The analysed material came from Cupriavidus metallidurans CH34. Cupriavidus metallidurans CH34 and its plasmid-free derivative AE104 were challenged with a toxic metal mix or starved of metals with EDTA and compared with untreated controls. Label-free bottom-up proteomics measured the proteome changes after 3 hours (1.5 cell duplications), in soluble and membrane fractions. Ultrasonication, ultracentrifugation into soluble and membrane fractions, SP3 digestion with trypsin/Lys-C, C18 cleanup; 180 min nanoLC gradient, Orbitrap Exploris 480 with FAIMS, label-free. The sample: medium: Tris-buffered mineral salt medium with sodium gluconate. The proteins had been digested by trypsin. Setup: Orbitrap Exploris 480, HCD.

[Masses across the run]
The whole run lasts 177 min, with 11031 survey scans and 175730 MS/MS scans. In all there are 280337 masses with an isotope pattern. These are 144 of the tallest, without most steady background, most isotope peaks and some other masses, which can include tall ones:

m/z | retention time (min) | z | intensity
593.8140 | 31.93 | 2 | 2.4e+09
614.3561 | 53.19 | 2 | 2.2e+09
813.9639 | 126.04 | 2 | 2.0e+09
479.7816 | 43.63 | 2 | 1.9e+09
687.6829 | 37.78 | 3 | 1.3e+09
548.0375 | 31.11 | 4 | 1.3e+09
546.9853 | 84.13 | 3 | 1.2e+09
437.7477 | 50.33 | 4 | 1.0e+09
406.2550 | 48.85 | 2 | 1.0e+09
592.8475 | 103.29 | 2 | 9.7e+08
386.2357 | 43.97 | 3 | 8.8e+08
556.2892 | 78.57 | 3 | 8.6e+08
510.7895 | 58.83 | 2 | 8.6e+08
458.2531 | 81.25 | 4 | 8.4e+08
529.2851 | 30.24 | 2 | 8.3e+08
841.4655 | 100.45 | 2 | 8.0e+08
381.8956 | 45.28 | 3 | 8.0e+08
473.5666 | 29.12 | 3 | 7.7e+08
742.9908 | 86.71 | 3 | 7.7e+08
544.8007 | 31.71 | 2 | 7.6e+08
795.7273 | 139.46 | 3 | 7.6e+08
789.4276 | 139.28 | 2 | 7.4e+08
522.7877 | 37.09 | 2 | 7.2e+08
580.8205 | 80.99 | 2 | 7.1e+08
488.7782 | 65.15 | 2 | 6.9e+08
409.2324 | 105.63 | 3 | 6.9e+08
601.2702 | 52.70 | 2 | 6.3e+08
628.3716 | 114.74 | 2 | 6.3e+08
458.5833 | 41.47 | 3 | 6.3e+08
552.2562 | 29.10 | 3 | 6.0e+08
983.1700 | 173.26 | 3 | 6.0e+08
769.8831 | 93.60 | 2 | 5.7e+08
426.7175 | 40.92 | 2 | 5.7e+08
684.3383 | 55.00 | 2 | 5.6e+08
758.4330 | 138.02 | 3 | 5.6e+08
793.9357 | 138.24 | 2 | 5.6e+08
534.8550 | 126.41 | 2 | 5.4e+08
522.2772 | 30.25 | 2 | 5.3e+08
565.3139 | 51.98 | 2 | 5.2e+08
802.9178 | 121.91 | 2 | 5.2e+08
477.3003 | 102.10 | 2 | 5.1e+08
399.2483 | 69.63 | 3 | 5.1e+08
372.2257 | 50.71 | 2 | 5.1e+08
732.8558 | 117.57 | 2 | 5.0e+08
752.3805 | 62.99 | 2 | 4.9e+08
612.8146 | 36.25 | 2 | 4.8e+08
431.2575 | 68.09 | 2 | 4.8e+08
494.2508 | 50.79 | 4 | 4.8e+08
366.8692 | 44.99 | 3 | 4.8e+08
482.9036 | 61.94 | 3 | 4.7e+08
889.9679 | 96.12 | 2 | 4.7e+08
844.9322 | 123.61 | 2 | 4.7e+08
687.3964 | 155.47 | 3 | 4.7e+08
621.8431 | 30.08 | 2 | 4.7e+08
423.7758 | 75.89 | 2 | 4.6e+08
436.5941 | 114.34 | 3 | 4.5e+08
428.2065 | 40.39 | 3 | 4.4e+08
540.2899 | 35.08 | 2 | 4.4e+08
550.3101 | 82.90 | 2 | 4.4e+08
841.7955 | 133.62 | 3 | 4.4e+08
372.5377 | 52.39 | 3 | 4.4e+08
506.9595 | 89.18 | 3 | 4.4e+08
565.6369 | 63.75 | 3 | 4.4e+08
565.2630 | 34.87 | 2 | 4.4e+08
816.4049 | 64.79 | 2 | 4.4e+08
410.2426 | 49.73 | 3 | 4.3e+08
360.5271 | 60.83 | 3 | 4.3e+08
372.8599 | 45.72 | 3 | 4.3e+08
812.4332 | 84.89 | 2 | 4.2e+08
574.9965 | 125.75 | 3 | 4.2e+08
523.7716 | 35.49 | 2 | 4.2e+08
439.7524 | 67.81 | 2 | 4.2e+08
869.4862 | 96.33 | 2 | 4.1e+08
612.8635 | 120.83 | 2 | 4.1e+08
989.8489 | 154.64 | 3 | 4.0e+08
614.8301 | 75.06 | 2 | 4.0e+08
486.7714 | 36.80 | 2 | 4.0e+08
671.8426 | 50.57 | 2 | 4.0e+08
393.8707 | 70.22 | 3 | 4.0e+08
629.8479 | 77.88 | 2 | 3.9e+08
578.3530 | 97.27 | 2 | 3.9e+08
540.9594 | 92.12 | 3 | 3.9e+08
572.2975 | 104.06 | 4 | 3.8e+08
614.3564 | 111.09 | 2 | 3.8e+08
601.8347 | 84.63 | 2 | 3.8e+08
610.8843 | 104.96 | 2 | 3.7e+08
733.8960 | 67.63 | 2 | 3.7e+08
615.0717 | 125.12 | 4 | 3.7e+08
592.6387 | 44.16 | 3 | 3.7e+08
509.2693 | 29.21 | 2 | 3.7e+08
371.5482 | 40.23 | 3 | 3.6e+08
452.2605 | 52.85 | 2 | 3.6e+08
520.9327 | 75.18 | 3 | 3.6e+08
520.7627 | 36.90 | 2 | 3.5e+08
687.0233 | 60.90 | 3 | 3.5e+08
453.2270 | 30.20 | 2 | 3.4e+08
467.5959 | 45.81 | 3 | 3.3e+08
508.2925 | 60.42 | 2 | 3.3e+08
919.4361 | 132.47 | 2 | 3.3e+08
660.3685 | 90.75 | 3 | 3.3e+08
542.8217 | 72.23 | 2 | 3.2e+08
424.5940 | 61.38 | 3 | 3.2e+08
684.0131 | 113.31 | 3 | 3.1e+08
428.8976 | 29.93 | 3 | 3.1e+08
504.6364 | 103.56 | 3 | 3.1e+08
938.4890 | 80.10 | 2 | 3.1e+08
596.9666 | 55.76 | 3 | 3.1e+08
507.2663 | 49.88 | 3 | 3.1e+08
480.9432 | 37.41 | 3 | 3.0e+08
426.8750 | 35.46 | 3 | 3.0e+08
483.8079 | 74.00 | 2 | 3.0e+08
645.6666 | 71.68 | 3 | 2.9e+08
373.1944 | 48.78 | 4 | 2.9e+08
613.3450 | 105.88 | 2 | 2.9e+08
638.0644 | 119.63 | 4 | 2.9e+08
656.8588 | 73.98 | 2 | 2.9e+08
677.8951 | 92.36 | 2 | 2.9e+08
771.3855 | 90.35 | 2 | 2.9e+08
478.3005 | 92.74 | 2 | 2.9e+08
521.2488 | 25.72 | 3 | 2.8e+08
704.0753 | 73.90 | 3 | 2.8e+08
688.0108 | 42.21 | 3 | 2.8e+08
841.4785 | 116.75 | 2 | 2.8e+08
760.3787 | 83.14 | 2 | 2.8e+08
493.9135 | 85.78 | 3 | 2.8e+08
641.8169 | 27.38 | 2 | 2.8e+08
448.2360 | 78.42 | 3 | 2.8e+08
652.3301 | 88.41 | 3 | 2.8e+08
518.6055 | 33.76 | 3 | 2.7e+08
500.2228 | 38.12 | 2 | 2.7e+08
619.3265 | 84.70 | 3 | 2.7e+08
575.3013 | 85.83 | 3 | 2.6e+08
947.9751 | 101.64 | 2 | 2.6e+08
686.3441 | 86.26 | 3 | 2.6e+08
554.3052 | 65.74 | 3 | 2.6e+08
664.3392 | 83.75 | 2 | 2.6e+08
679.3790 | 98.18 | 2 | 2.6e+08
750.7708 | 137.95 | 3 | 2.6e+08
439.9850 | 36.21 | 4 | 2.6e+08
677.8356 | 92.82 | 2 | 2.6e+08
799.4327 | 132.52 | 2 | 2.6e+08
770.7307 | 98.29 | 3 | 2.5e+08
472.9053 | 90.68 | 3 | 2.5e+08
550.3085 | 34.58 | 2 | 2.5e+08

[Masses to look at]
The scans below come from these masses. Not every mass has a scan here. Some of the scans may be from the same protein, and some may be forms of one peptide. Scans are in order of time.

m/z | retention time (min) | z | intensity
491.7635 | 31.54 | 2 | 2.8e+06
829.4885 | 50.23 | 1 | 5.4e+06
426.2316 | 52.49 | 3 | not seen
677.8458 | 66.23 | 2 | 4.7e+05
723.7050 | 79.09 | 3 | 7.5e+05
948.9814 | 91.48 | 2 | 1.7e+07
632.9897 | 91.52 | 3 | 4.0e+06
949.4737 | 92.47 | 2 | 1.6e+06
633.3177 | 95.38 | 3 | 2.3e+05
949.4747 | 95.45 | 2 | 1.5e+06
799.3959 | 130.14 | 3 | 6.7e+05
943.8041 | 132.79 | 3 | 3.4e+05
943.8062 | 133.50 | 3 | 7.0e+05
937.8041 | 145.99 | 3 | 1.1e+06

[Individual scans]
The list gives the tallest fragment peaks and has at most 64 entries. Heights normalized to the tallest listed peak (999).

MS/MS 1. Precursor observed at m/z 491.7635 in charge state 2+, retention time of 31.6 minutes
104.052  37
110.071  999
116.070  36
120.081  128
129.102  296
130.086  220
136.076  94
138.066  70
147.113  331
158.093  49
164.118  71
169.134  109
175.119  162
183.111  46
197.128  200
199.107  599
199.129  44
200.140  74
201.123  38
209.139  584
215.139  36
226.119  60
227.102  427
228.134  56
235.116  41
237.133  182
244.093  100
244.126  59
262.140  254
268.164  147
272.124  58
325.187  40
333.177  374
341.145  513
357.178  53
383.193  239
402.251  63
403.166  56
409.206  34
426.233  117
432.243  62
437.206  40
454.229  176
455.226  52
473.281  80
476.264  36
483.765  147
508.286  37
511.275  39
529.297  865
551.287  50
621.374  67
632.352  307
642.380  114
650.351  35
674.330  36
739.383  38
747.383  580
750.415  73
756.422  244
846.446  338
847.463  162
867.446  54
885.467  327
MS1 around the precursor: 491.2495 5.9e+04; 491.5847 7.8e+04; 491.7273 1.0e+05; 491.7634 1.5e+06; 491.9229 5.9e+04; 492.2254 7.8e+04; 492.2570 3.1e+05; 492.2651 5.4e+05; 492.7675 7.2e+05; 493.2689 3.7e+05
Marked peaks: [(129.102, "y1-18"), (130.086, "y1-17"), (147.113, "y1"), (169.134, "internal-PV-28"), (197.128, "internal-PV"), (199.107, "a2"), (200.140, "internal-NL-28"), (227.102, "b2"), (228.134, "internal-NL"), (244.093, "internal-EN"), (244.126, "y2-18"), (262.140, "y2"), (268.164, "internal-PVA"), (325.187, "internal-NLP"), (333.177, "y3"), (341.145, "b3"), (357.178, "internal-ENL"), (383.193, "internal-PVAD"), (426.233, "a4"), (432.243, "y4"), (437.206, "b4-17"), (454.229, "b4"), (529.297, "y5"), (551.287, "b5"), (642.380, "y6"), (650.351, "b6"), (756.422, "y7"), (885.467, "y8")]
First choice: PENLPVADK - confident

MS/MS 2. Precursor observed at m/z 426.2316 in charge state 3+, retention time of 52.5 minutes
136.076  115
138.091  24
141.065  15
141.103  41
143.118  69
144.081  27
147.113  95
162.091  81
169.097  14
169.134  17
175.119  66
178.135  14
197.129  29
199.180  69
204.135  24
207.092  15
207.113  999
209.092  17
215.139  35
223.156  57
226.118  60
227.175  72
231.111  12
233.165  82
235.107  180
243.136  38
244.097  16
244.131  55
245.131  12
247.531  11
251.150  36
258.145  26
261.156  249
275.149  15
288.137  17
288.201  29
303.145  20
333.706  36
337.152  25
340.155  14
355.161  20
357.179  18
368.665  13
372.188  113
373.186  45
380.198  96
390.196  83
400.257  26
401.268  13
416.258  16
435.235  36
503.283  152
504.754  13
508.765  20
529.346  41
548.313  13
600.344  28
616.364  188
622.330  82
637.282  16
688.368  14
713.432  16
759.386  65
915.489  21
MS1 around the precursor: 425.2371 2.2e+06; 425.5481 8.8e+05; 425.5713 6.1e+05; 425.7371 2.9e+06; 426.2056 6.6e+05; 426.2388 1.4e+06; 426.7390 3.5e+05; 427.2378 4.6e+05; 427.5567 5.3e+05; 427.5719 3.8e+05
Marked peaks: [(136.076, "imm(Y)"), (175.119, "y1"), (233.165, "a2"), (258.145, "internal-TGV"), (261.156, "b2"), (288.201, "y2"), (380.198, "y6(2+)"), (508.765, "y9(2+)"), (622.330, "y5"), (759.386, "y6"), (915.489, "y8")]
First choice: LFTGVHGNYIR - fairly confident; or LFTGVHGNYLR - doubtful
These differ only by I and L, which have the same mass.

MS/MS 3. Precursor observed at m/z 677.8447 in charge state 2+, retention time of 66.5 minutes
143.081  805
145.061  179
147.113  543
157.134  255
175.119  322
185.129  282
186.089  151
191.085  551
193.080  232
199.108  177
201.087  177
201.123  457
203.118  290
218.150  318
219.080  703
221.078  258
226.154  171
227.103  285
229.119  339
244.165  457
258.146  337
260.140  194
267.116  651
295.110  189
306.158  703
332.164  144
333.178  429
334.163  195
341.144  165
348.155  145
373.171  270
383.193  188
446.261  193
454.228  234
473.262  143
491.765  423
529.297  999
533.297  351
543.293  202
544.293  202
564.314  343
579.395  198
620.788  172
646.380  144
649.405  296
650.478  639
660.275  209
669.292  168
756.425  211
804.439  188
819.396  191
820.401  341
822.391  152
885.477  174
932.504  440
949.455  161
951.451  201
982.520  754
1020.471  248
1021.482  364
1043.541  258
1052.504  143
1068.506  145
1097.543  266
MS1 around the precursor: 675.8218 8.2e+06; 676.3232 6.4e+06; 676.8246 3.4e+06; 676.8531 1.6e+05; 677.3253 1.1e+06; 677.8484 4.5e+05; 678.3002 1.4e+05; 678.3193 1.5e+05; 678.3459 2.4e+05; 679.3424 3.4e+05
Compared with scan 1, this peptide measures about 372.16 Da heavier. Shared peaks include scan 1's y1, y3, y5, y7 and y8.
Marked peaks: [(145.061, "b2"), (147.113, "y1"), (258.146, "b3"), (333.178, "y3"), (341.144, "internal-PEN"), (373.171, "b4"), (383.193, "internal-GLDP"), (454.228, "internal-PENL"), (491.765, "y9(2+)"), (529.297, "y5"), (756.425, "y7"), (885.477, "y8"), (982.520, "y9"), (1097.543, "y10")]
First choice: SGLDPENLPVADK - confident

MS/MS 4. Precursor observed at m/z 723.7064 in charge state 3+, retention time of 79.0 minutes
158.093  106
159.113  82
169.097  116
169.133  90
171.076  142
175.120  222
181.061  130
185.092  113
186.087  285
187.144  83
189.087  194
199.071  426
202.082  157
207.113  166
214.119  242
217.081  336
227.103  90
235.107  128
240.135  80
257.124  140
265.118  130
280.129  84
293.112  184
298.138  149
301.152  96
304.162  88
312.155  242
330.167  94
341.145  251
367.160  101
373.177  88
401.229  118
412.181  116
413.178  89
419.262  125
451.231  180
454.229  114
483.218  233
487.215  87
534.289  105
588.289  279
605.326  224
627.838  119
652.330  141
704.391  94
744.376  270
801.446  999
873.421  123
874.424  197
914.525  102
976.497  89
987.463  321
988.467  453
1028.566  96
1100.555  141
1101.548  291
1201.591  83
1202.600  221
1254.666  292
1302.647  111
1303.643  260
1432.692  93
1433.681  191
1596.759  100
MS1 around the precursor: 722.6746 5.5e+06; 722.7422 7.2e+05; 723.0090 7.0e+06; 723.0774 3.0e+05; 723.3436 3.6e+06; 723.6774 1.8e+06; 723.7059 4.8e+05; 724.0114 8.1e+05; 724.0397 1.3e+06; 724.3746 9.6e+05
Marked peaks: [(189.087, "a2"), (199.071, "b2-18"), (217.081, "b2"), (301.152, "internal-VNS"), (312.155, "b3-18"), (330.167, "b3"), (341.145, "internal-PEN"), (401.229, "y7(2+)"), (419.262, "y3"), (454.229, "internal-PENL"), (534.289, "y4"), (605.326, "y5"), (627.838, "y11(2+)"), (704.391, "y6"), (801.446, "y7"), (914.525, "y8"), (1028.566, "y9"), (1254.666, "y11")]
First choice: ESIVNSGLDPENLPVADK(cam)SK - leaning; or ESIVNSGLDPENLPVADKSK(cam) - doubtful
The peaks do not settle the modification site.

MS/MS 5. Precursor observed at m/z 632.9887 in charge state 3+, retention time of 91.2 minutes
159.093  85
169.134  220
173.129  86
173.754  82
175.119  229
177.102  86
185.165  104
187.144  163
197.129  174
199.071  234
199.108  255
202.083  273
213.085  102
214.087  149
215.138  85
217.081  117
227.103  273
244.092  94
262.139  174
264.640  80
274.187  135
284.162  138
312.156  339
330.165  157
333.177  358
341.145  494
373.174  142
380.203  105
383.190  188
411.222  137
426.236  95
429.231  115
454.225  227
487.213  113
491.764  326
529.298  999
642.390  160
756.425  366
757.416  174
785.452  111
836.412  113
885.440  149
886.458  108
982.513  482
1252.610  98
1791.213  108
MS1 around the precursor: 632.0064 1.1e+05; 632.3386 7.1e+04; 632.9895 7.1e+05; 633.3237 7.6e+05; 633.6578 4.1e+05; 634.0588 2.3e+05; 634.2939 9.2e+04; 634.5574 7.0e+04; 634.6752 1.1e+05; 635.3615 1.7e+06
Compared with scan 3, this peptide measures about 542.27 Da heavier. Shared peaks include scan 3's y3, y5, y7, y9 and y9(2+).
Marked peaks: [(169.134, "internal-PV-28"), (197.129, "internal-PV"), (199.071, "b2-18"), (199.108, "internal-PE-28"), (202.083, "internal-NS"), (213.085, "internal-DP"), (217.081, "b2"), (227.103, "internal-PE"), (244.092, "internal-EN"), (262.139, "y2"), (312.156, "b3-18"), (330.165, "b3"), (333.177, "y3"), (341.145, "internal-PEN"), (373.174, "internal-SGLD"), (383.190, "internal-GLDP"), (411.222, "b4-18"), (429.231, "b4"), (491.764, "y9(2+)"), (529.298, "y5"), (642.390, "y6"), (756.425, "y7"), (982.513, "y9")]
First choice: ESIVNSGLDPENLPVADK - confident

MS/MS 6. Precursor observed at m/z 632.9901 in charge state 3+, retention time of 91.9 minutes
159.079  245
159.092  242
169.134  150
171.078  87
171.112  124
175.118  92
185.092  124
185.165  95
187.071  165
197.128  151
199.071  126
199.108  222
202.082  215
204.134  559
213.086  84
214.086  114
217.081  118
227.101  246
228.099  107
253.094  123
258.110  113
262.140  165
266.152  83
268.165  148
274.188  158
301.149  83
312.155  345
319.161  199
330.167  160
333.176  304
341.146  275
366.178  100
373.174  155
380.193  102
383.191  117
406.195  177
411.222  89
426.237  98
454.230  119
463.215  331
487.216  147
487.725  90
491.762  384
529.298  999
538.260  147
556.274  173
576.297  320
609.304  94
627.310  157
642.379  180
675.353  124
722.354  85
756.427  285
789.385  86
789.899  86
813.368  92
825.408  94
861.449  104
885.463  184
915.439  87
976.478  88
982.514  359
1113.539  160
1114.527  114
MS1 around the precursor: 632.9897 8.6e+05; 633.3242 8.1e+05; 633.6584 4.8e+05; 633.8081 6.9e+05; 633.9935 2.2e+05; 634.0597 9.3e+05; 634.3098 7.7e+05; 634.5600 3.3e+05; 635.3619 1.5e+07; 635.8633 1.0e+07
Same precursor as scan 5. Recurring here: scan 5's b3, y2, y3, y5, y6, y7, y9 and y9(2+).
Marked peaks: [(199.071, "b2-18"), (217.081, "b2"), (262.140, "y2"), (268.165, "internal-PVA"), (301.149, "internal-VNS"), (312.155, "b3-18"), (330.167, "b3"), (333.176, "y3"), (341.146, "internal-PEN"), (383.191, "internal-GLDP"), (411.222, "b4-18"), (454.230, "internal-PENL"), (491.762, "y9(2+)"), (529.298, "y5"), (627.310, "parent-17(3+)"), (642.379, "y6"), (756.427, "y7"), (885.463, "y8"), (915.439, "b9"), (982.514, "y9")]
First choice: ESIVNSGLDPENLPVADK - confident

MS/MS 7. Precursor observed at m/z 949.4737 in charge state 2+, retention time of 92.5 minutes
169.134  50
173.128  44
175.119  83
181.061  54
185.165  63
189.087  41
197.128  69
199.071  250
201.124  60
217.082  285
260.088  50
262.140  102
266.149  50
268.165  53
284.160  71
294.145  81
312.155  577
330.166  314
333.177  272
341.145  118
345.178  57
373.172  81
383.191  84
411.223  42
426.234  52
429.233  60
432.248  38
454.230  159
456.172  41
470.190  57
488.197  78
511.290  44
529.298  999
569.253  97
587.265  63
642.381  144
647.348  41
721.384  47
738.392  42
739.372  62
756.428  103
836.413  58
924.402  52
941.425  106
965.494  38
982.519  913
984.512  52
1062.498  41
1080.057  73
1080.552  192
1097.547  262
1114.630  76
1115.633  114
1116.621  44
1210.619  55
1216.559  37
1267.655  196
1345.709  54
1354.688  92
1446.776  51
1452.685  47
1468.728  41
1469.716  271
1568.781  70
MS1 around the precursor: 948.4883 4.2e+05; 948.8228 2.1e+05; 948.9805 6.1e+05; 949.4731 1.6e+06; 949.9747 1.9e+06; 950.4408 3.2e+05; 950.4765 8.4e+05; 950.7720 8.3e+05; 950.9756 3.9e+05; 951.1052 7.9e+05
Against scan 6, the neutral mass is about 0.98 Da heavier. Shared peaks include scan 6's b2, b3, y2, y3, y5, y6, y7 and y9.
Marked peaks: [(169.134, "internal-PV-28"), (173.128, "internal-SI-28"), (189.087, "a2"), (197.128, "internal-PV"), (199.071, "b2-18"), (201.124, "internal-SI"), (217.082, "b2"), (260.088, "internal-N(deam)SG"), (262.140, "y2"), (268.165, "internal-PVA"), (312.155, "b3-18"), (330.166, "b3"), (333.177, "y3"), (341.145, "internal-PEN"), (373.172, "internal-N(deam)SGL"), (383.191, "internal-GLDP"), (411.223, "b4-18"), (429.233, "b4"), (432.248, "y4"), (454.230, "internal-PENL"), (456.172, "internal-DPEN"), (511.290, "y5-18"), (529.298, "y5"), (642.381, "y6"), (756.428, "y7"), (965.494, "y9-17"), (982.519, "y9"), (1097.547, "y10"), (1267.655, "y12"), (1354.688, "y13"), (1452.685, "y14-17"), (1469.716, "y14"), (1568.781, "y15")]
First choice: ESIVN(deam)SGLDPENLPVADK - fairly confident

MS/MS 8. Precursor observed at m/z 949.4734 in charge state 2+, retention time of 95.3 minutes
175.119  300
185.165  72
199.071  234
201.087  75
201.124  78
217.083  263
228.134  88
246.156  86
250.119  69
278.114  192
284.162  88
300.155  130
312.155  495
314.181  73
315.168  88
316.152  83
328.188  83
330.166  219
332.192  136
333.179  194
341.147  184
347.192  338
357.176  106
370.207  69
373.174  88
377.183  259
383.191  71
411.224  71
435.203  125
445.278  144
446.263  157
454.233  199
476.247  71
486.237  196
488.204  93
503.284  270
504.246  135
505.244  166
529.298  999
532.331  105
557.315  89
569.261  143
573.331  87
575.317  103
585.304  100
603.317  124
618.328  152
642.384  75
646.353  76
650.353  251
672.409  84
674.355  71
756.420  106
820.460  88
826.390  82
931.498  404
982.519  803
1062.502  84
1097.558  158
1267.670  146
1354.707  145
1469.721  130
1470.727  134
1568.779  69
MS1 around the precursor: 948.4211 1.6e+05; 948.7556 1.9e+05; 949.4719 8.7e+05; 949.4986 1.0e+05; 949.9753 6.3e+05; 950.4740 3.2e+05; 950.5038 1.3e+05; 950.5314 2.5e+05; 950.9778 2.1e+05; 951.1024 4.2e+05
The same precursor as scan 7, but 3 min later. The peaks in common include that scan's y6, y7, y9, y10, y12, y13, y14 and y15.
Marked peaks: [(199.071, "b2-18"), (201.124, "internal-SI"), (217.083, "b2"), (228.134, "internal-NL"), (312.155, "b3-18"), (315.168, "y3-18"), (316.152, "y3-17"), (328.188, "internal-IVN(deam)"), (330.166, "b3"), (333.179, "y3"), (341.147, "internal-PEN"), (357.176, "internal-ENL"), (373.174, "internal-N(deam)SGL"), (383.191, "internal-GLDP"), (411.224, "b4-18"), (454.233, "internal-PENL"), (529.298, "y5"), (642.384, "y6"), (650.353, "internal-PENLPV"), (756.420, "y7"), (982.519, "y9"), (1097.558, "y10"), (1267.670, "y12"), (1354.707, "y13"), (1469.721, "y14"), (1470.727, "y14 isotope"), (1568.779, "y15")]
First choice: ESIVN(deam)SGLDPENLPVADK - fairly confident

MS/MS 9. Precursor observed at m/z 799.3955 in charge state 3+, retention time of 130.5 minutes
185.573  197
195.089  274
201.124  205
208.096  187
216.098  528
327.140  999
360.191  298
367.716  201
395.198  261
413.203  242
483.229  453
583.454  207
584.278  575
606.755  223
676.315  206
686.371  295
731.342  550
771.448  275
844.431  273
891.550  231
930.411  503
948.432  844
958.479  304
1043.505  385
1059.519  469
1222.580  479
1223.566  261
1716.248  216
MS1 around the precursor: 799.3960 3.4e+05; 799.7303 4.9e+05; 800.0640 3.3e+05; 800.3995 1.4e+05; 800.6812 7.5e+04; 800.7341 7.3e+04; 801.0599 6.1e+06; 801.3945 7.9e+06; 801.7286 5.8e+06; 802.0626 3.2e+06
Marked peaks: [(195.089, "internal-HG"), (201.124, "internal-SI"), (216.098, "b2"), (327.140, "y3"), (413.203, "b4-17"), (483.229, "y5"), (584.278, "y6"), (731.342, "y7"), (844.431, "y8"), (930.411, "b10-18"), (948.432, "b10"), (958.479, "y9"), (1043.505, "b11-18"), (1059.519, "y10"), (1222.580, "y11")]
First choice: QSITSSAASDIIYTNLFTGVHGN - fairly confident

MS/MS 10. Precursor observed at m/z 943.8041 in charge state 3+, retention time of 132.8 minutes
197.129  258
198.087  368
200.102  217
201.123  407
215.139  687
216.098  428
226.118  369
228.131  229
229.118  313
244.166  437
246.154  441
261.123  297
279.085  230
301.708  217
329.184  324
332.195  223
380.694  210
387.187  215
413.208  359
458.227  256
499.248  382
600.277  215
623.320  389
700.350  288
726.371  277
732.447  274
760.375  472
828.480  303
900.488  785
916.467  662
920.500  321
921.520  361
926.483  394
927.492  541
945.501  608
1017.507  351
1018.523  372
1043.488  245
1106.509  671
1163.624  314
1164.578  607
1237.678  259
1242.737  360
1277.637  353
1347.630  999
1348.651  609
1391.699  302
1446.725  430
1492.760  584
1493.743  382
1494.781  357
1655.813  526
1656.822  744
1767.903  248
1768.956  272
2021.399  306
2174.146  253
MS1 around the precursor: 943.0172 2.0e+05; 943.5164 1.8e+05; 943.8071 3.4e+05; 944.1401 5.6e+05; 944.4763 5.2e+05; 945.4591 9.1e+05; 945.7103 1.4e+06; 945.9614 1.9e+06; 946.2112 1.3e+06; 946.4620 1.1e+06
Against scan 9, this peptide measures about 433.23 Da heavier. The peaks in common include that scan's b2. Shifted by that mass: scan 9's y3 to 760.375 (y6 here), y5 to 916.467 (y8 here), y6 to 1017.507 (y9 here), y7 to 1164.578 (y10 here), y9 to 1391.699 (y12 here).
Marked peaks: [(198.087, "b2-18"), (216.098, "b2"), (329.184, "b3"), (380.694, "y6(2+)"), (387.187, "internal-ASDI"), (413.208, "b4-17"), (499.248, "b5-18"), (623.320, "y5"), (760.375, "y6"), (916.467, "y8"), (1017.507, "y9"), (1043.488, "b11-18"), (1164.578, "y10"), (1391.699, "y12"), (1492.760, "y13"), (1655.813, "y14"), (1656.822, "y14 isotope")]
First choice: QSITSSAASDIIYTNLFTGVHGN(deam)YIR - leaning

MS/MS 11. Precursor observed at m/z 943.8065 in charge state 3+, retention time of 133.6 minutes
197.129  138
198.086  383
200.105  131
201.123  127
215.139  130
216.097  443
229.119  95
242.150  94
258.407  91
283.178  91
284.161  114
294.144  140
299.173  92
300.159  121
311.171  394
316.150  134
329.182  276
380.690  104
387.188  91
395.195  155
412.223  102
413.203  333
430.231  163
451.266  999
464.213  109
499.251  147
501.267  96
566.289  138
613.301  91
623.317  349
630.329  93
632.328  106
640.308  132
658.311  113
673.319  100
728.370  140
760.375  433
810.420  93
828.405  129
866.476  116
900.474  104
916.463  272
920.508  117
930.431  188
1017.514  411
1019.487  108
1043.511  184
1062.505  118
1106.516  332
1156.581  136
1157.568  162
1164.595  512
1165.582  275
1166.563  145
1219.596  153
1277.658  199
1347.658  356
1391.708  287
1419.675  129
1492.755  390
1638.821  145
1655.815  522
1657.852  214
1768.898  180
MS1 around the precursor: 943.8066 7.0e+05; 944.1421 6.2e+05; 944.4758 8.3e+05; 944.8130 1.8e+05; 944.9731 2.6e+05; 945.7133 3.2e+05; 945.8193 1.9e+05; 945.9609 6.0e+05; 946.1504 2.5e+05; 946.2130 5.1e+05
Relative to scan 9, the neutral mass is about 433.23 Da heavier. Shared peaks include that scan's b2. Shifted by that mass: that scan's y3 to 760.375 (y6 here), y5 to 916.463 (y8 here), y6 to 1017.514 (y9 here), y7 to 1164.595 (y10 here), y8 to 1277.658 (y11 here).
Marked peaks: [(197.129, "internal-IT-18"), (198.086, "b2-18"), (201.123, "internal-SI"), (215.139, "internal-IT"), (216.097, "b2"), (229.119, "internal-DI"), (311.171, "b3-18"), (316.150, "internal-SDI"), (329.182, "b3"), (380.690, "y6(2+)"), (387.188, "internal-ASDI"), (412.223, "b4-18"), (413.203, "b4-17"), (430.231, "b4"), (451.266, "y3"), (499.251, "b5-18"), (566.289, "y4"), (623.317, "y5"), (630.329, "y11-18(2+)"), (658.311, "b7-17"), (728.370, "b8-18"), (760.375, "y6"), (828.405, "y14(2+)"), (916.463, "y8"), (930.431, "b10-18"), (1017.514, "y9"), (1043.511, "b11-18"), (1156.581, "b12-18"), (1157.568, "b12-17"), (1164.595, "y10"), (1277.658, "y11"), (1391.708, "y12"), (1492.755, "y13"), (1655.815, "y14"), (1768.898, "y15")]
First choice: QSITSSAASDIIYTNLFTGVHGN(deam)YIR - confident

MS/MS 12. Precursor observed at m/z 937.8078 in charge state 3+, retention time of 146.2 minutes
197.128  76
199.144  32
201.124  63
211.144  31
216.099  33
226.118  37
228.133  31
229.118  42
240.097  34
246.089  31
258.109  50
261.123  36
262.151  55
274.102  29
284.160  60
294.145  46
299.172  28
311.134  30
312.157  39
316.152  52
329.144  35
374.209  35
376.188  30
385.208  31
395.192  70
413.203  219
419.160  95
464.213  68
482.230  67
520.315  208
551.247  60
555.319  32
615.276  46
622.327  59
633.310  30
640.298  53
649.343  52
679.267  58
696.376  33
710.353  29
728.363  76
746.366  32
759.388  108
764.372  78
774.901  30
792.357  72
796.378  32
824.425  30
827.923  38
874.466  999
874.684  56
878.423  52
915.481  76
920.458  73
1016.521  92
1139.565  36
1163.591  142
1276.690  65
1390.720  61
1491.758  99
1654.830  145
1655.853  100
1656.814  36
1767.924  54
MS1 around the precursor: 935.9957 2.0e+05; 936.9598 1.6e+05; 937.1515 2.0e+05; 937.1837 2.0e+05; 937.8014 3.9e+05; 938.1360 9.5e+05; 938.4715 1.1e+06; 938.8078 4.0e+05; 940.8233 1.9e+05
Compared with scan 2, the neutral mass is about 1534.73 Da heavier. The peaks in common include that scan's y5, y6 and y8.
Marked peaks: [(274.102, "internal-ASD"), (284.160, "a3"), (294.145, "b3-18"), (312.157, "b3"), (316.152, "internal-SDI"), (385.208, "a4"), (395.192, "b4-18"), (413.203, "b4"), (482.230, "b5-18"), (622.327, "y5"), (640.298, "b7-18"), (759.388, "y6"), (827.923, "y14(2+)"), (915.481, "y8"), (1016.521, "y9"), (1139.565, "b12-18"), (1163.591, "y10"), (1276.690, "y11"), (1390.720, "y12"), (1491.758, "y13"), (1654.830, "y14"), (1767.924, "y15")]
First choice: (pyro)-QSITSSAASDIIYTNLFTGVHGNYIR - fairly confident

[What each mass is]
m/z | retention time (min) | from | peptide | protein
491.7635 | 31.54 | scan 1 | PENLPVADK | nppD
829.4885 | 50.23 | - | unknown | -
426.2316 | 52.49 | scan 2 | LFTGVHGNYIR | nppD
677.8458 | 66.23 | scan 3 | SGLDPENLPVADK | nppD
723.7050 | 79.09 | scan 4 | ESIVNSGLDPENLPVADK(cam)SK (uncertain) | nppD, if the peptide is right
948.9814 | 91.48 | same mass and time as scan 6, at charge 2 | ESIVNSGLDPENLPVADK | nppD
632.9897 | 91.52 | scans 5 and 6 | ESIVNSGLDPENLPVADK | nppD
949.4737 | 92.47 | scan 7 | ESIVN(deam)SGLDPENLPVADK | nppD
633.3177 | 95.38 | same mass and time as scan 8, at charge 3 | ESIVN(deam)SGLDPENLPVADK | nppD
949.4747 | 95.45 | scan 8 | ESIVN(deam)SGLDPENLPVADK | nppD
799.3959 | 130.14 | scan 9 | QSITSSAASDIIYTNLFTGVHGN | nppD
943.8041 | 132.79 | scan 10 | QSITSSAASDIIYTNLFTGVHGN(deam)YIR (uncertain) | nppD, if the peptide is right
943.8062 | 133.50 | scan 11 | QSITSSAASDIIYTNLFTGVHGN(deam)YIR | nppD
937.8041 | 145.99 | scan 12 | (pyro)-QSITSSAASDIIYTNLFTGVHGNYIR | nppD

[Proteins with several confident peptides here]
- Scans 1, 2, 3, 5, 6, 7, 8, 9, 11 and 12: 6 peptides of 2-nitropropane dioxygenase (nppD, Q1LRW8). These scans cover residues 226-269 of its 325 residues. Scans 4 and 10 may belong here too.